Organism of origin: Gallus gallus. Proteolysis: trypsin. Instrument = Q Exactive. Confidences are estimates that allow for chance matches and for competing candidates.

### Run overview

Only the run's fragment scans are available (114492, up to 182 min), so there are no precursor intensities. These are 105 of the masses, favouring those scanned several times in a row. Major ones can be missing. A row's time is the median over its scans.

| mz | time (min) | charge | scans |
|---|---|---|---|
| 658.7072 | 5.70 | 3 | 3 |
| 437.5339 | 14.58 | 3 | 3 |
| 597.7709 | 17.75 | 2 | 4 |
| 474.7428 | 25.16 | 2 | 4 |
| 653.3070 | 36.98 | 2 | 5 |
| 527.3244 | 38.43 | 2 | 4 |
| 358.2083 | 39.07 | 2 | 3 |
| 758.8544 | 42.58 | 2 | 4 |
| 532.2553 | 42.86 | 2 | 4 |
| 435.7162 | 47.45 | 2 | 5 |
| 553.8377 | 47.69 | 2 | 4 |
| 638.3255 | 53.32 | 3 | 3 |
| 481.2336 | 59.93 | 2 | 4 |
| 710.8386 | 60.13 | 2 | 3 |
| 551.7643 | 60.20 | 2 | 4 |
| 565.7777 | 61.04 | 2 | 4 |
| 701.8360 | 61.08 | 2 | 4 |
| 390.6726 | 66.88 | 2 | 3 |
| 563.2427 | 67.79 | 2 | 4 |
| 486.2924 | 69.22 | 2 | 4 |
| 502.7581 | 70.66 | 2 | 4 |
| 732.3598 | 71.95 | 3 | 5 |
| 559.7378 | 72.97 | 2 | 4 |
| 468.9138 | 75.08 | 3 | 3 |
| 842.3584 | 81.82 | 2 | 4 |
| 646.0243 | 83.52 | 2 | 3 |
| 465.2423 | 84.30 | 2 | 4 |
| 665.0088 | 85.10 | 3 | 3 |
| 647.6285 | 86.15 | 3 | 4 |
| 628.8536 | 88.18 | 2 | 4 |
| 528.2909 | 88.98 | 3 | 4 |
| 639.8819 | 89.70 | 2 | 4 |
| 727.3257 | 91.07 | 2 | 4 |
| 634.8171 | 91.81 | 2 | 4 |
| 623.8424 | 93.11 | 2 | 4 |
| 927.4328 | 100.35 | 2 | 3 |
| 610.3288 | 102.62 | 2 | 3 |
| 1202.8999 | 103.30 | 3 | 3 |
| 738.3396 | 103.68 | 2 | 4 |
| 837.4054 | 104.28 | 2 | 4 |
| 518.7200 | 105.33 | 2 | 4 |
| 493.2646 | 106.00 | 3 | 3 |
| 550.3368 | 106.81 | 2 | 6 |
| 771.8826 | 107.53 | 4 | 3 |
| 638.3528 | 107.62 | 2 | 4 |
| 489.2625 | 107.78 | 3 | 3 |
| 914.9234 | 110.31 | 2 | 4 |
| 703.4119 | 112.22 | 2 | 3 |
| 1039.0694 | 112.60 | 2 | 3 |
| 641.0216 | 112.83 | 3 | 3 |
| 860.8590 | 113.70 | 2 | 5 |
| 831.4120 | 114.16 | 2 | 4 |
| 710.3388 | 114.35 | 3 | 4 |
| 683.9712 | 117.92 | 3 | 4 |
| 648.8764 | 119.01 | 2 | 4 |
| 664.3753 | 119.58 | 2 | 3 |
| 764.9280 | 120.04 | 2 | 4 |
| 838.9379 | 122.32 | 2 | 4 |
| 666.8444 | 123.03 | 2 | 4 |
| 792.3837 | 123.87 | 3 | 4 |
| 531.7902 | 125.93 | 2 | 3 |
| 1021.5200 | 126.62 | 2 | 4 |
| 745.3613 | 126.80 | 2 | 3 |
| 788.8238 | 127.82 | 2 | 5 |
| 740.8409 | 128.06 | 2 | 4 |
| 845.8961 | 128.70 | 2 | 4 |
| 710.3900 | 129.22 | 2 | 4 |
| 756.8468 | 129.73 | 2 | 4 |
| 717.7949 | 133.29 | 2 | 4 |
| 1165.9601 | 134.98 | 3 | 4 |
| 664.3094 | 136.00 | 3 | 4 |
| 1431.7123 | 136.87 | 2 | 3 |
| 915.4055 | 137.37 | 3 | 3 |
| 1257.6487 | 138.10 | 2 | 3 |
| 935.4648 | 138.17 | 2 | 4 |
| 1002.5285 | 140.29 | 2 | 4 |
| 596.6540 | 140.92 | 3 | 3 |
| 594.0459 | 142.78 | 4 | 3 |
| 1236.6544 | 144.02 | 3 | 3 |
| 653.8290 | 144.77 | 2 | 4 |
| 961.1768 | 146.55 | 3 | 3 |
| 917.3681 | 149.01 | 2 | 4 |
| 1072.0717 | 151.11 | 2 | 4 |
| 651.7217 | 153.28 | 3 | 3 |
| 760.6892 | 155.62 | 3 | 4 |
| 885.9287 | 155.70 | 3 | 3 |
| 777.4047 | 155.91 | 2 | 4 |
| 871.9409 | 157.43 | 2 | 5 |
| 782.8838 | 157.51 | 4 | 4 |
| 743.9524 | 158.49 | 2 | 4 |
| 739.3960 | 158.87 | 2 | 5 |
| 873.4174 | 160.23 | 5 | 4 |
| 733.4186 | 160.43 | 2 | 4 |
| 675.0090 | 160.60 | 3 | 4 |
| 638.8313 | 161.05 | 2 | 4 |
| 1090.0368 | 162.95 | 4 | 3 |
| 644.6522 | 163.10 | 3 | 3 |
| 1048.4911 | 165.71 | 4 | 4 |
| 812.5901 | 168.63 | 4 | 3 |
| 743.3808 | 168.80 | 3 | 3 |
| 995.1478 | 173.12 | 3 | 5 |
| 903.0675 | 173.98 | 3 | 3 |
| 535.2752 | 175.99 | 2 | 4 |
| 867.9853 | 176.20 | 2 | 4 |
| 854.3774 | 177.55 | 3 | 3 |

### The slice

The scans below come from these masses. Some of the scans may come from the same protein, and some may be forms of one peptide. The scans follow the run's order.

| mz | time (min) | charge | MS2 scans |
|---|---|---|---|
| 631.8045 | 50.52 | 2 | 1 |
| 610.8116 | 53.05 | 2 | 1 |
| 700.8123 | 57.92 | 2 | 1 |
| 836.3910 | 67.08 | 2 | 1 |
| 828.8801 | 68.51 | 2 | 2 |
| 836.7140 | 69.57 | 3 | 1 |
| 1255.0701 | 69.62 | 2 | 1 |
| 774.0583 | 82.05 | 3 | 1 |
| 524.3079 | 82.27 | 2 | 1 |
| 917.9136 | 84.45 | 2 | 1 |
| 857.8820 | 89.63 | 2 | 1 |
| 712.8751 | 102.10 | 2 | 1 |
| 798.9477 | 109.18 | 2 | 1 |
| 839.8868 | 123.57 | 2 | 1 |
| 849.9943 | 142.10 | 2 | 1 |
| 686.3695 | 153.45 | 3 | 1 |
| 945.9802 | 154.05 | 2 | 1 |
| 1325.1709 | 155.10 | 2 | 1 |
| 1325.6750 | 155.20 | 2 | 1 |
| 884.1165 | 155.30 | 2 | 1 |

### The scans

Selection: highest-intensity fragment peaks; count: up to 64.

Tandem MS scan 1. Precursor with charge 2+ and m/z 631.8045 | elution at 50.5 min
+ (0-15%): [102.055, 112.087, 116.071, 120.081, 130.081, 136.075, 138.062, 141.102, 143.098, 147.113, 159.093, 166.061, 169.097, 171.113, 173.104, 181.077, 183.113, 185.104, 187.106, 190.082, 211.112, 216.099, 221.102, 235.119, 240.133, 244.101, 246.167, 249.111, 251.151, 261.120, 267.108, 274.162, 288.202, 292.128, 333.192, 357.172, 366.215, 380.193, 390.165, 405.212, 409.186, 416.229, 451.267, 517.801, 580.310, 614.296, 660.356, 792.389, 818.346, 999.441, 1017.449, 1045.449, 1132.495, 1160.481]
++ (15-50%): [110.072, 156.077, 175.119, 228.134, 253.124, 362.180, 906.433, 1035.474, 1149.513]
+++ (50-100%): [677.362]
Rank 1: INENDPEYLR, probability 99%
Identified fragments: y1 175.119; y2 288.202; y3 451.267; y4 580.310; y5 677.362; y6 792.389; y7 906.433; y8 1035.474; y9 1149.513; b2 228.134; y9-NH3 1132.495; internal PEY 390.165; immonium E 102.055; immonium R-NH3 112.087; immonium Y 136.075

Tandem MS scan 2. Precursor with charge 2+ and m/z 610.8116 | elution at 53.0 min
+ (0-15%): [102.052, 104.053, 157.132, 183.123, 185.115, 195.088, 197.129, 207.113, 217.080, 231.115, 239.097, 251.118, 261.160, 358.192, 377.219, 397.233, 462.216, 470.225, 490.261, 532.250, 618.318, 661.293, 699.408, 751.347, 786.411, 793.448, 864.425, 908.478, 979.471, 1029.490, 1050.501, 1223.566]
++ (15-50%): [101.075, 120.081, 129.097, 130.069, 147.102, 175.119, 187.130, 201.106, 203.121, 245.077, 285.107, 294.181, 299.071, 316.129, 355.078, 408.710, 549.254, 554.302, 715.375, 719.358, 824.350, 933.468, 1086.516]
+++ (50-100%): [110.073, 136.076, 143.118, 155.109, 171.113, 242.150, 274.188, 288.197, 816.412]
Rank 1: VAAYPGISDAEK, probability 99%
Identified fragments: y4 462.216; y5 549.254; y7 719.358; y8 816.412; y8^2 408.710; y9 979.471; y10 1050.501; b2 171.113; b3 242.150; a2 143.118; internal PGISD 470.225; immonium Y 136.076

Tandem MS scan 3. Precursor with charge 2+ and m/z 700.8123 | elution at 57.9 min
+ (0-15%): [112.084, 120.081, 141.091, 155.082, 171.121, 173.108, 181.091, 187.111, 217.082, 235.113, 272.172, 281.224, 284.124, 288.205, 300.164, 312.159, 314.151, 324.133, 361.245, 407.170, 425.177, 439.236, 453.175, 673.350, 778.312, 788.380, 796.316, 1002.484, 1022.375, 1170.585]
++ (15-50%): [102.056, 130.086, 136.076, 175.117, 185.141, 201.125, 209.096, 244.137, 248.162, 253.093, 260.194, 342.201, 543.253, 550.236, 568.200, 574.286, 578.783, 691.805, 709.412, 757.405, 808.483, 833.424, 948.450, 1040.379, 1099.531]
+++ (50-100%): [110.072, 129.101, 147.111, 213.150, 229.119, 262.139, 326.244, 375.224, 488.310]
Rank 1: EDAHDVEEDLTK, probability 99%
Identified fragments: y1 147.111; y2 248.162; y3 361.245; y7 833.424; y8 948.450; y9^2 543.253; y10^2 578.783; b4 453.175; b5 568.200; b7 796.316; b9 1040.379; y1-H2O 129.101; y1-NH3 130.086; b7-H2O 778.312; b9-H2O 1022.375; a1 102.056; a2 217.082; a4 425.177; precursor-H2O^2 691.805; internal DAH 324.133; immonium H 110.072

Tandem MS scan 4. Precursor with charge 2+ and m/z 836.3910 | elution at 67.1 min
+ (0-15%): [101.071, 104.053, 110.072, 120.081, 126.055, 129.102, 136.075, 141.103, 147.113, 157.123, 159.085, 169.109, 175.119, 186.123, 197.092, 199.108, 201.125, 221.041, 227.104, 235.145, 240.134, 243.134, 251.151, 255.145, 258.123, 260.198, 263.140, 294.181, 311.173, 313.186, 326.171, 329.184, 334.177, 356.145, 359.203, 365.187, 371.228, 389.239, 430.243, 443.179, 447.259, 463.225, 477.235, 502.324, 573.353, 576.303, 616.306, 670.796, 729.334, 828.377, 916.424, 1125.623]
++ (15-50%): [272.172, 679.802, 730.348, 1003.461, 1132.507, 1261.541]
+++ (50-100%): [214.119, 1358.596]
Rank 1: VNVPEESWNGEASPR at M+1, probability 99%
Identified fragments: y1 175.119; y2 272.172; y3 359.203; y4 430.243; y6 616.306; y7 730.348; y8 916.424; y9 1003.461; y10 1132.507; y11 1261.541; y12 1358.596; y12^2 679.802; y13^2 729.334; b2 214.119; b3 313.186; y2-NH3 255.145; y12-H2O^2 670.796; b2-NH3 197.092; a2 186.123; internal PE-CO 199.108; internal PE 227.104; internal NVP 311.173; internal VPE 326.171; internal PEE 356.145; internal PEES 443.179

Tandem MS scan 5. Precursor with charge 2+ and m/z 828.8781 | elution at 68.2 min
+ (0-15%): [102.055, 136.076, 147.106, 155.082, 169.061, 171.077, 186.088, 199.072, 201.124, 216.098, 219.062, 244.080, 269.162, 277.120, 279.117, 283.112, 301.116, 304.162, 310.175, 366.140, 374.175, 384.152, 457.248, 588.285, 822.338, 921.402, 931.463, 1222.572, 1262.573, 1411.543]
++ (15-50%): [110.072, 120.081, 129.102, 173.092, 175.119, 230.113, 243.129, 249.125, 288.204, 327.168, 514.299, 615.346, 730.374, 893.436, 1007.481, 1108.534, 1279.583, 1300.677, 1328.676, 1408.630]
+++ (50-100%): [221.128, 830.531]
Rank 1: TFEGNTNYDTPELR, probability 99%
Identified fragments: y1 175.119; y2 288.204; y4 514.299; y5 615.346; y6 730.374; y7 893.436; y8 1007.481; y9 1108.534; y10 1222.572; y11 1279.583; y12 1408.630; b2 249.125; y11-NH3 1262.573; a2 221.128; internal NT 216.098; internal FE 277.120; internal EGN 301.116; immonium E 102.055; immonium F 120.081; immonium Y 136.076

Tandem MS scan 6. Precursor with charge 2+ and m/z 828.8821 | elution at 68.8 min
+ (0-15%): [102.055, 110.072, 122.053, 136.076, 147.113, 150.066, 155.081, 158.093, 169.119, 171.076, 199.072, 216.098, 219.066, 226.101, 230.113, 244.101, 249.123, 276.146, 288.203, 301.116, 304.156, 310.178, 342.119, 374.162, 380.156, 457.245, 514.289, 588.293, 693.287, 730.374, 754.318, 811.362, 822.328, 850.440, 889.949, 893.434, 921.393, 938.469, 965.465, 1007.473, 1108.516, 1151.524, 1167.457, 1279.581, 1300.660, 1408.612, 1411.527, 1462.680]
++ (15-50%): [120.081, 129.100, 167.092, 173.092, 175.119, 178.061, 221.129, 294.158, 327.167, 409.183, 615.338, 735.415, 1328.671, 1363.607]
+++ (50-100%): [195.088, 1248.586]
Same precursor as scan 5. The peaks in common include that scan's y4, y5, y6, y7, y8, y9, y11 and y12.
Rank 1: TFEGNTNYDTPELR, probability 99%
Identified fragments: y1 175.119; y2 288.203; y4 514.289; y5 615.338; y6 730.374; y7 893.434; y8 1007.473; y9 1108.516; y11 1279.581; y12 1408.612; b2 249.123; y1-NH3 158.093; a2 221.129; immonium E 102.055; immonium F 120.081; immonium Y 136.076
Probable co-eluting peptide: GHVDPGEDDLQTAFR (2+, m/z 828.88): b2 195.088; b4 409.183; y6 735.415; y7 850.440; y8 965.465; y10 1151.524; y11 1248.586; y12 1363.607; y13 1462.680

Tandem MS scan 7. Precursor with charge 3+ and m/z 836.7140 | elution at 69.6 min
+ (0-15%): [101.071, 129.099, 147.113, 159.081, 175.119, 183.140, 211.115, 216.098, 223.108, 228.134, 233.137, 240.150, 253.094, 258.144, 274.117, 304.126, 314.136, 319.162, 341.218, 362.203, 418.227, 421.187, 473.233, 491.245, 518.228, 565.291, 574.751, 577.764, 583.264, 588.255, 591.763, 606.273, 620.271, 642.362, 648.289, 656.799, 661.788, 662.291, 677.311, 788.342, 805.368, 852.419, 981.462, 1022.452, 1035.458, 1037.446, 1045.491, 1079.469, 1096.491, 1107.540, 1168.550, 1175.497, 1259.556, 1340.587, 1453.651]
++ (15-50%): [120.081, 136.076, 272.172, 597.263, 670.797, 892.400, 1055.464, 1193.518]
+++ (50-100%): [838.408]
Rank 1: TGPIQDHTGDGNFIYSQADESQK, probability 99%
Identified fragments: y1 147.113; y3 362.203; y4 491.245; y5 606.273; y6 677.311; y7 805.368; y8 892.400; y9 1055.464; y10 1168.550; b10 1022.452; b11 1079.469; b12 1193.518; b12^2 597.263; b13 1340.587; b13^2 670.797; y2-NH3 258.144; y4-H2O 473.233; y7-NH3 788.342; y9-H2O 1037.446; b12-H2O 1175.497; b13-H2O^2 661.788; a3 228.134; internal SQ 216.098; internal DH 253.094; immonium Q 101.071; immonium F 120.081; immonium Y 136.076

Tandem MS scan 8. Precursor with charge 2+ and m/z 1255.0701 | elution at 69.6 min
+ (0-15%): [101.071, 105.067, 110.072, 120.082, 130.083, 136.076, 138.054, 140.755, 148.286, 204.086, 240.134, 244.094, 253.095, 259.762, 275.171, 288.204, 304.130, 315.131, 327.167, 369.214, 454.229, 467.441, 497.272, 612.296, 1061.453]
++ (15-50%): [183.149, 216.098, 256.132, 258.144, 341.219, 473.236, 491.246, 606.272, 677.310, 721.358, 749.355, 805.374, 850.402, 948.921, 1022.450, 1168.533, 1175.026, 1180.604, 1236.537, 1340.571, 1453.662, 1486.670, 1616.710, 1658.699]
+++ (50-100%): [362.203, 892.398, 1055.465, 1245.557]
Rank 1: TGPIQDHTGDGNFIYSQADESQK at M+1, probability 99%
Identified fragments: y2 275.171; y3 362.203; y4 491.246; y5 606.272; y6 677.310; y7 805.374; y8 892.398; y9 1055.465; y10 1168.533; y13 1486.670; y15 1658.699; y17^2 948.921; b3 256.132; b4 369.214; b5 497.272; b6 612.296; b7 749.355; b8 850.402; b10 1022.450; b13 1340.571; b14 1453.662; b15 1616.710; y2-NH3 258.144; y4-H2O 473.236; b11-H2O 1061.453; a4 341.219; a7 721.358; precursor-H2O^2 1245.557; internal SQ 216.098; internal QD 244.094; internal DH 253.095; internal QAD 315.131; internal PIQD 454.229; immonium Q 101.071; immonium H 110.072; immonium F 120.082; immonium Y 136.076

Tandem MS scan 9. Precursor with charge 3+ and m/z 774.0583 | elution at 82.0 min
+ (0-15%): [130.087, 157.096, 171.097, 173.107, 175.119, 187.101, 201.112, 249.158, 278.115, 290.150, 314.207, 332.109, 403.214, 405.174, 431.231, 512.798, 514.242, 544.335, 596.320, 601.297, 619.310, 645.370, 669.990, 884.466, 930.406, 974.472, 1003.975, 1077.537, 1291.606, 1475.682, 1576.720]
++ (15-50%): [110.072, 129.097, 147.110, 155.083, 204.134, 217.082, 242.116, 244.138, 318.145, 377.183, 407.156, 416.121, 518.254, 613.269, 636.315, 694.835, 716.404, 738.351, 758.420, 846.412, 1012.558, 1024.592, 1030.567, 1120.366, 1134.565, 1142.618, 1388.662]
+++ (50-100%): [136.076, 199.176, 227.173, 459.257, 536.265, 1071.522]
Rank 1: ILSPGYLTSPGYPQSYHPSQK, probability 99%
Identified fragments: y1 147.110; y4 459.257; y5 596.320; y7 846.412; y8 974.472; y9 1071.522; y9^2 536.265; y11 1291.606; y12 1388.662; y12^2 694.835; y13 1475.682; y13^2 738.351; y14 1576.720; y18^2 1003.975; b2 227.173; b3 314.207; y1-NH3 130.087; y5-NH3^2 290.150; internal PG 155.083; internal PGY 318.145; internal SPGY 405.174; internal PGYL 431.231; internal PGYLTS 619.310; immonium H 110.072; immonium Y 136.076

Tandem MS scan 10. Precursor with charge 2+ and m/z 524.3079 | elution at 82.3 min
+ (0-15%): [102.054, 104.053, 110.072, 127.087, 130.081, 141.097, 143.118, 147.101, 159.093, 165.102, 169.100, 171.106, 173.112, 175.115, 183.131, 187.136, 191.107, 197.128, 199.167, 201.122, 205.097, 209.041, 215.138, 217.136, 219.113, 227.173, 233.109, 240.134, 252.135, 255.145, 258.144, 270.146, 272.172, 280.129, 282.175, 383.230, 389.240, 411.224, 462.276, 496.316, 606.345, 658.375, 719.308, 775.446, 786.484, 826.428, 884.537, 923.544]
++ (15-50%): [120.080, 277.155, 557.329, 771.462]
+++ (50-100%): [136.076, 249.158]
Rank 1: YLLTPALEK, probability 99%
Identified fragments: y3 389.240; y5 557.329; y6 658.375; y7 771.462; y8 884.537; b2 277.155; y2-H2O 258.144; a2 249.158; internal LT-H2O 197.128; internal LT 215.138; internal LL 227.173; internal TPA-H2O 252.135; internal TPA 270.146; internal LTPA 383.230; internal PALE 411.224; immonium E 102.054; immonium Y 136.076

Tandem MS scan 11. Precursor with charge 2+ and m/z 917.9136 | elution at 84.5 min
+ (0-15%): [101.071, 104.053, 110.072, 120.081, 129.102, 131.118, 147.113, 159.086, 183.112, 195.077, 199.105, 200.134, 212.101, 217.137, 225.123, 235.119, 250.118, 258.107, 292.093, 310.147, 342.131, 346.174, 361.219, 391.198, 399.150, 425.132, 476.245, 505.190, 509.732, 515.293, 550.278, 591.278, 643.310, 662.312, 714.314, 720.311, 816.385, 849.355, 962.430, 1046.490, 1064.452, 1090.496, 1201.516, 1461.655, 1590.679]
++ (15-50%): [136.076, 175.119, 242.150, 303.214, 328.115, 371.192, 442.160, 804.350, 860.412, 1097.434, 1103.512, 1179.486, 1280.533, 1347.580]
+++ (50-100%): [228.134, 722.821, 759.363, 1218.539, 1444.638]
Rank 1: LNYPEN[Deamidated]GWTPGEDSVR, probability 99%
Identified fragments: y1 175.119; y3 361.219; y4 476.245; y6 662.312; y7 759.363; y8 860.412; y9 1046.490; y10 1103.512; y11 1218.539; y12 1347.580; y13 1444.638; y13^2 722.821; y14^2 804.350; b2 228.134; b3 391.198; y11-NH3 1201.516; y14-NH3 1590.679; b6-H2O 714.314; internal PEN[Deamidated] 342.131; internal PEN[Deamidated]G 399.150; internal YPEN[Deamidated] 505.190; immonium Y 136.076

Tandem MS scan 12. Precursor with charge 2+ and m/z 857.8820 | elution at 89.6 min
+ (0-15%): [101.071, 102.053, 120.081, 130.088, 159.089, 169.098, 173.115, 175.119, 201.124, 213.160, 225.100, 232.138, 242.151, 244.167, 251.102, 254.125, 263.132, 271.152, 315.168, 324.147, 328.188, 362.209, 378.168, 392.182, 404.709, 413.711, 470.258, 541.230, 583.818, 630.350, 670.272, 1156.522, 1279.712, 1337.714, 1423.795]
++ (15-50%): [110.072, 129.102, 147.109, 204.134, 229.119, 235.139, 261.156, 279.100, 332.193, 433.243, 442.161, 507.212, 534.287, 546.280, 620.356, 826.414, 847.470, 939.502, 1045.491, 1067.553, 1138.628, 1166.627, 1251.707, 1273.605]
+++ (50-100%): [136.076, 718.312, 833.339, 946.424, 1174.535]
Rank 1: YDYVEVIDGDNAEGR, probability 99%
Identified fragments: y1 175.119; y2 232.138; y7 718.312; y8 833.339; y9 946.424; y10 1045.491; y11 1174.535; y12 1273.605; b2 279.100; b3 442.161; b4 541.230; b5 670.272; y11-H2O 1156.522; a2 251.102; internal VE-CO 201.124; internal VI 213.160; internal VE 229.119; internal VEV 328.188; internal DYV 378.168; internal YVE 392.182; internal DYVE 507.212; immonium Y 136.076
Probable co-eluting peptide: NRPNSGSLIQVITAGGK (2+, m/z 856.48): y2 204.134; y3 261.156; b2 271.152; y4 332.193; y5 433.243; b8 826.414; b9 939.502; b11 1166.627; b12 1279.712

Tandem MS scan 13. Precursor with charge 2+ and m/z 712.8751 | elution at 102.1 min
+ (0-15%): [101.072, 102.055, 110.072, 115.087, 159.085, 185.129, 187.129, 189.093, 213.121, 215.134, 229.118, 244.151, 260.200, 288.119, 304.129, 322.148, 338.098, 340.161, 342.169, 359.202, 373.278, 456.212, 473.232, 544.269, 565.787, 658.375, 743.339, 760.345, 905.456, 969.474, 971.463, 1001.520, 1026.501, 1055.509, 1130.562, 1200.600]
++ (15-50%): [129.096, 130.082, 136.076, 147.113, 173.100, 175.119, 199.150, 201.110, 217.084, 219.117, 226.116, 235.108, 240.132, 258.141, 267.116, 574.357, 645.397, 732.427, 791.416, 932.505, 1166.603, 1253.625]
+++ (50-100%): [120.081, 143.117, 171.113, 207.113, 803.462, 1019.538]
Rank 1: GLSFSEASASNLIK at M+1, probability 99%
Identified fragments: y1 147.113; y2 260.200; y3 373.278; y5 574.357; y6 645.397; y7 732.427; y8 803.462; y9 932.505; y10 1019.538; y11 1166.603; y12 1253.625; b2 171.113; b3 258.141; y10-H2O 1001.520; b3-H2O 240.132; a2 143.117; internal SF-CO 207.113; internal SF 235.108; internal SEA 288.119; immonium E 102.055; immonium F 120.081

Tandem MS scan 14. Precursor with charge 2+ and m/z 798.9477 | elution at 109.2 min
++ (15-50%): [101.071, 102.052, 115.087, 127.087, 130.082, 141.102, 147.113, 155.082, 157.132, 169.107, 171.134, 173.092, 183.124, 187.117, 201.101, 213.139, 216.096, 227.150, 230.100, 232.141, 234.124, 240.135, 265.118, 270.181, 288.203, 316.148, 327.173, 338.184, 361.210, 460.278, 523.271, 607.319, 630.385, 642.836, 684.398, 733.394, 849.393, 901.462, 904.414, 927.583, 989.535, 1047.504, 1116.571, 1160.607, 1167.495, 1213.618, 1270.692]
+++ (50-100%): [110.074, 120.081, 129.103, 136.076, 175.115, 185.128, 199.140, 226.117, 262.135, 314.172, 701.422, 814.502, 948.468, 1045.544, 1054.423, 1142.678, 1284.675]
Rank 1: TAGPQSQLLAGIVVDK, probability 99%
Identified fragments: y1 147.113; y2 262.135; y3 361.210; y4 460.278; y6 630.385; y7 701.422; y8 814.502; y9 927.583; y11 1142.678; y13^2 684.398; b2 173.092; y1-H2O 129.103; b2-H2O 155.082; internal AGP 226.117; internal GIV 270.181; internal VVD 314.172; immonium Q 101.071

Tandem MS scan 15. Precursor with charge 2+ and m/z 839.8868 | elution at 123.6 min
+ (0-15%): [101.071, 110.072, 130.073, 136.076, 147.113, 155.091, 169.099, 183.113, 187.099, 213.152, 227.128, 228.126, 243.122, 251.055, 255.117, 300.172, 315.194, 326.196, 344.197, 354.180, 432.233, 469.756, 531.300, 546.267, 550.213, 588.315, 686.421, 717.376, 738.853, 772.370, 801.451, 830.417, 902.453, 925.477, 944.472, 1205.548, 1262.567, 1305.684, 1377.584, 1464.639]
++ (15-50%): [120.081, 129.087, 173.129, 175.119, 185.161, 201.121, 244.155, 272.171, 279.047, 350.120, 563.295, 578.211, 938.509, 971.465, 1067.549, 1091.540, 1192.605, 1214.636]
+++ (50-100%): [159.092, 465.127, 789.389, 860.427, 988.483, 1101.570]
Rank 1: C[Methylthio]EWLIQAPEPYQR, probability 99%
Identified fragments: y1 175.119; y4 563.295; y6 789.389; y7 860.427; y8 988.483; y9 1101.570; b2 279.047; b3 465.127; b4 578.211; y4-NH3 546.267; y6-NH3 772.370; y8-NH3 971.465; a2 251.055; a4 550.213; internal AP 169.099; internal WL 300.172; immonium Q 101.071; immonium Y 136.076; immonium W 159.092

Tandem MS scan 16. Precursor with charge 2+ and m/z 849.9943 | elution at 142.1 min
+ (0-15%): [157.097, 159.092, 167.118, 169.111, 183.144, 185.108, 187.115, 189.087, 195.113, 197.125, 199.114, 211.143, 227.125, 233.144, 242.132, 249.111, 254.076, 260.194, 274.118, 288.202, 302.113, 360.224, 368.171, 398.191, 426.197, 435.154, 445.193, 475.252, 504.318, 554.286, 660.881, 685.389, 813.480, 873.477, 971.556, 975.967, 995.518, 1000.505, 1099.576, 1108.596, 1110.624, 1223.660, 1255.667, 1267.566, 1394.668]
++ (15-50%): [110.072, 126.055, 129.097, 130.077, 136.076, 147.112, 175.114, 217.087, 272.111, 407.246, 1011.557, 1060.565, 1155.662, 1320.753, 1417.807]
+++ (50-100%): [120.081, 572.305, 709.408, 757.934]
Rank 1: IAPPPLVSSGPYLFIK, probability 90%
Identified fragments: y1 147.112; y2 260.194; y9 1011.557; y10 1110.624; y12 1320.753; y12^2 660.881; y13 1417.807; y13^2 709.408; y14^2 757.934; b2-H2O 167.118; internal PPPLV 504.318; immonium F 120.081; immonium Y 136.076

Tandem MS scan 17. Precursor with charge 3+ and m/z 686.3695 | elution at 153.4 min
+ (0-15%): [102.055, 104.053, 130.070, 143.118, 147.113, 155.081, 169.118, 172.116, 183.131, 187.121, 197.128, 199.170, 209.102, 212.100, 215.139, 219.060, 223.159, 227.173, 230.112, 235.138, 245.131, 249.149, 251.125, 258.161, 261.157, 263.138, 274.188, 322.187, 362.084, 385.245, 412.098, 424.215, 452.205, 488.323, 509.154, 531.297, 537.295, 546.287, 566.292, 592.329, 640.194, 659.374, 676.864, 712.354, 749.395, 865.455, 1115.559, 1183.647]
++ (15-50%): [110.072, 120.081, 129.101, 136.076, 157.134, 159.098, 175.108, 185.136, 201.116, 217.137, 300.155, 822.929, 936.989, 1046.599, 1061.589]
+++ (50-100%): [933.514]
Rank 1: LADLFGWAHLPNAYITVR, probability 99%
Identified fragments: y2 274.188; y4 488.323; y8 933.514; y9 1046.599; y10 1183.647; y10^2 592.329; y13^2 749.395; y14^2 822.929; y16^2 936.989; b3 300.155; a2 157.134; internal IT-H2O 197.128; internal AH 209.102; internal IT 215.139; internal LF 261.157; internal AHL 322.187; internal GWAH 452.205; immonium H 110.072; immonium F 120.081; immonium Y 136.076

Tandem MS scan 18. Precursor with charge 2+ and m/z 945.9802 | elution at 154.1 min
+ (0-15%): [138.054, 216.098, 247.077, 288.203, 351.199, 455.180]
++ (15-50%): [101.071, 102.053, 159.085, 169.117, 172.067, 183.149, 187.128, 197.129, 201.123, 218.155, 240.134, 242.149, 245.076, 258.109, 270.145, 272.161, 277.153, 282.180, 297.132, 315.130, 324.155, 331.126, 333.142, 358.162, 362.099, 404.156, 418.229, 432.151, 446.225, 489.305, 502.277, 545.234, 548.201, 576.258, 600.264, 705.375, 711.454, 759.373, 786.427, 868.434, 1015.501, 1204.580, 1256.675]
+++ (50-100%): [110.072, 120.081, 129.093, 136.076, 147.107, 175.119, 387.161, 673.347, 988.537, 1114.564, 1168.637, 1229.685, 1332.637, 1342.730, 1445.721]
Rank 1: SSTGILSMVFYTDSAIAK, probability 90%
Identified fragments: y5 489.305; y7 705.375; y8 868.434; y9 1015.501; y10 1114.564; y12 1332.637; y13 1445.721; b4 333.142; b5 446.225; y2-NH3 201.123; b3-H2O 258.109; b4-H2O 315.130; b8-H2O 759.373; a5 418.229; immonium F 120.081; immonium Y 136.076

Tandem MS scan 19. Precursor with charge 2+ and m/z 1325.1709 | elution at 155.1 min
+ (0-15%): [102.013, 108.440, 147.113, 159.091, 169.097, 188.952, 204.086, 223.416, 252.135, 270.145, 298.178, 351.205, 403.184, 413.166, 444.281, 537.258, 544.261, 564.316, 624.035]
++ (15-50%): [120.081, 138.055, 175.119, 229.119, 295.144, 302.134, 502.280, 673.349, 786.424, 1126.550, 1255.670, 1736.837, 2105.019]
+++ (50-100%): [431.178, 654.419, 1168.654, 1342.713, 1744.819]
Rank 1: SDVEIPATVTAFSFEDDAVPLSPLK at M+1, probability 90%
Identified fragments: y1 147.113; y4 444.281; y6 654.419; b3 302.134; b4 431.178; b5 544.261; b4-H2O 413.166; a4 403.184; internal PAT-H2O 252.135; internal PAT 270.145; internal PLS 298.178; immonium F 120.081

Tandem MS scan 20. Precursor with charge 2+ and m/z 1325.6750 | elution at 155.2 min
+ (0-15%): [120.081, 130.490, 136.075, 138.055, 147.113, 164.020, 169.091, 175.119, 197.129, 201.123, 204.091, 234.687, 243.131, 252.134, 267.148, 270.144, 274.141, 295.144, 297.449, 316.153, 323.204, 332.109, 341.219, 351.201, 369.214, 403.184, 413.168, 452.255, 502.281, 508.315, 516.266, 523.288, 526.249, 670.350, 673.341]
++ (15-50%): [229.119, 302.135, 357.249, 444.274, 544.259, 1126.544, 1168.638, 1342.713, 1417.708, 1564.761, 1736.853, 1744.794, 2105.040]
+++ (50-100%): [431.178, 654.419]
Rank 1: SDVEIPATVTAFSFEDDAVPLSPLK at M+2, probability 90%
Identified fragments: y1 147.113; y3 357.249; y4 444.274; y6 654.419; y13 1417.708; y14 1564.761; y16 1736.853; y20 2105.040; b3 302.135; b4 431.178; b5 544.259; b4-H2O 413.168; b5-H2O 526.249; a3 274.141; a4 403.184; a5 516.266; internal VP 197.129; internal TV 201.123; internal VE 229.119; internal EI 243.131; internal PAT-H2O 252.134; internal PAT 270.144; internal PATV 369.214; internal PLSPL 508.315; immonium F 120.081

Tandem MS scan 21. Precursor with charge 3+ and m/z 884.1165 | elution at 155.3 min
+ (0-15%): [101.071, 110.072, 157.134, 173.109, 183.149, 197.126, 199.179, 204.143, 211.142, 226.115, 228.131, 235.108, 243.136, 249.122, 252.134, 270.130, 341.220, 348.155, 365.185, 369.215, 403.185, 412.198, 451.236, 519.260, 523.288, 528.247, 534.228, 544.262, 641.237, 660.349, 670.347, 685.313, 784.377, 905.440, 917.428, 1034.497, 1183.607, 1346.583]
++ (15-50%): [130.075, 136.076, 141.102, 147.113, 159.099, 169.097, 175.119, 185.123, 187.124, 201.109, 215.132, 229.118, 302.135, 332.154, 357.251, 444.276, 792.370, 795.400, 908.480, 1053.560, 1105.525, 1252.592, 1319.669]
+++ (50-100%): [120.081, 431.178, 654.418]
Rank 1: SDVEIPATVTAFSFEDDAVPLSPLK at M+2, probability 90%
Identified fragments: y1 147.113; y3 357.251; y4 444.276; y6 654.418; b3 302.135; b4 431.178; b5 544.262; a4 403.185; internal PATV 369.215; immonium F 120.081

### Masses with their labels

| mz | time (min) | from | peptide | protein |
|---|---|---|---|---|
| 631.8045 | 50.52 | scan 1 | INENDPEYLR | Add3 |
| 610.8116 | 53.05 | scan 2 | VAAYPGISDAEK | PSMG2 |
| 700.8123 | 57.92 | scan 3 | EDAHDVEEDLTK | Add3 |
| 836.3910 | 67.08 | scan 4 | VNVPEESWNGEASPR at M+1 | Add3 |
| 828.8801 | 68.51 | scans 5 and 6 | TFEGNTNYDTPELR | NRP1 |
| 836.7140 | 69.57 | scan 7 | TGPIQDHTGDGNFIYSQADESQK | NRP1 |
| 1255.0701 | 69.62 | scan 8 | TGPIQDHTGDGNFIYSQADESQK at M+1 | NRP1 |
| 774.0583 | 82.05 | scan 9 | ILSPGYLTSPGYPQSYHPSQK | NRP1 |
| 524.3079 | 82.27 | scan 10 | YLLTPALEK | PSMG2 |
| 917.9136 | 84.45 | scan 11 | LNYPEN[Deamidated]GWTPGEDSVR | NRP1 |
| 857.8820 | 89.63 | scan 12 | YDYVEVIDGDNAEGR | NRP1 |
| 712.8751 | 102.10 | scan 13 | GLSFSEASASNLIK at M+1 | Add3 |
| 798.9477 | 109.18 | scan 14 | TAGPQSQLLAGIVVDK | Add3 |
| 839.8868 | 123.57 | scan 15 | C[Methylthio]EWLIQAPEPYQR | NRP1 |
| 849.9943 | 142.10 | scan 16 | IAPPPLVSSGPYLFIK | NRP1 |
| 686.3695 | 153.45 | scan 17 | LADLFGWAHLPNAYITVR | Add3 |
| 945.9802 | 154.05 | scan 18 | SSTGILSMVFYTDSAIAK | NRP1 |
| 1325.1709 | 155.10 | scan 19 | SDVEIPATVTAFSFEDDAVPLSPLK at M+1 | Add3 |
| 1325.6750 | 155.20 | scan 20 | SDVEIPATVTAFSFEDDAVPLSPLK at M+2 | Add3 |
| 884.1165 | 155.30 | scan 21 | SDVEIPATVTAFSFEDDAVPLSPLK at M+2 | Add3 |

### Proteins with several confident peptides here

- Scans 1, 3, 4, 13, 14, 17, 19, 20 and 21: 7 peptides of Gamma adducin (Add3, Q8AVB3). These scans cover residues 28-37, 147-164, 178-191, 402-426, 449-463, 518-533 and 637-648 of its 709 residues.
- Scans 2 and 10: 2 peptides of Proteasome assembly chaperone 2 (PSMG2, A0A8V0X9V0). These scans cover residues 141-149 and 166-177 of its 275 residues.
- Scans 5, 6, 7, 8, 9, 11, 12, 15, 16 and 18: 8 peptides of Neuropilin-1 (NRP1, P79795). These scans cover residues 31-64, 82-96, 105-120, 236-253, 306-321, 537-550 and 671-693 of its 914 residues.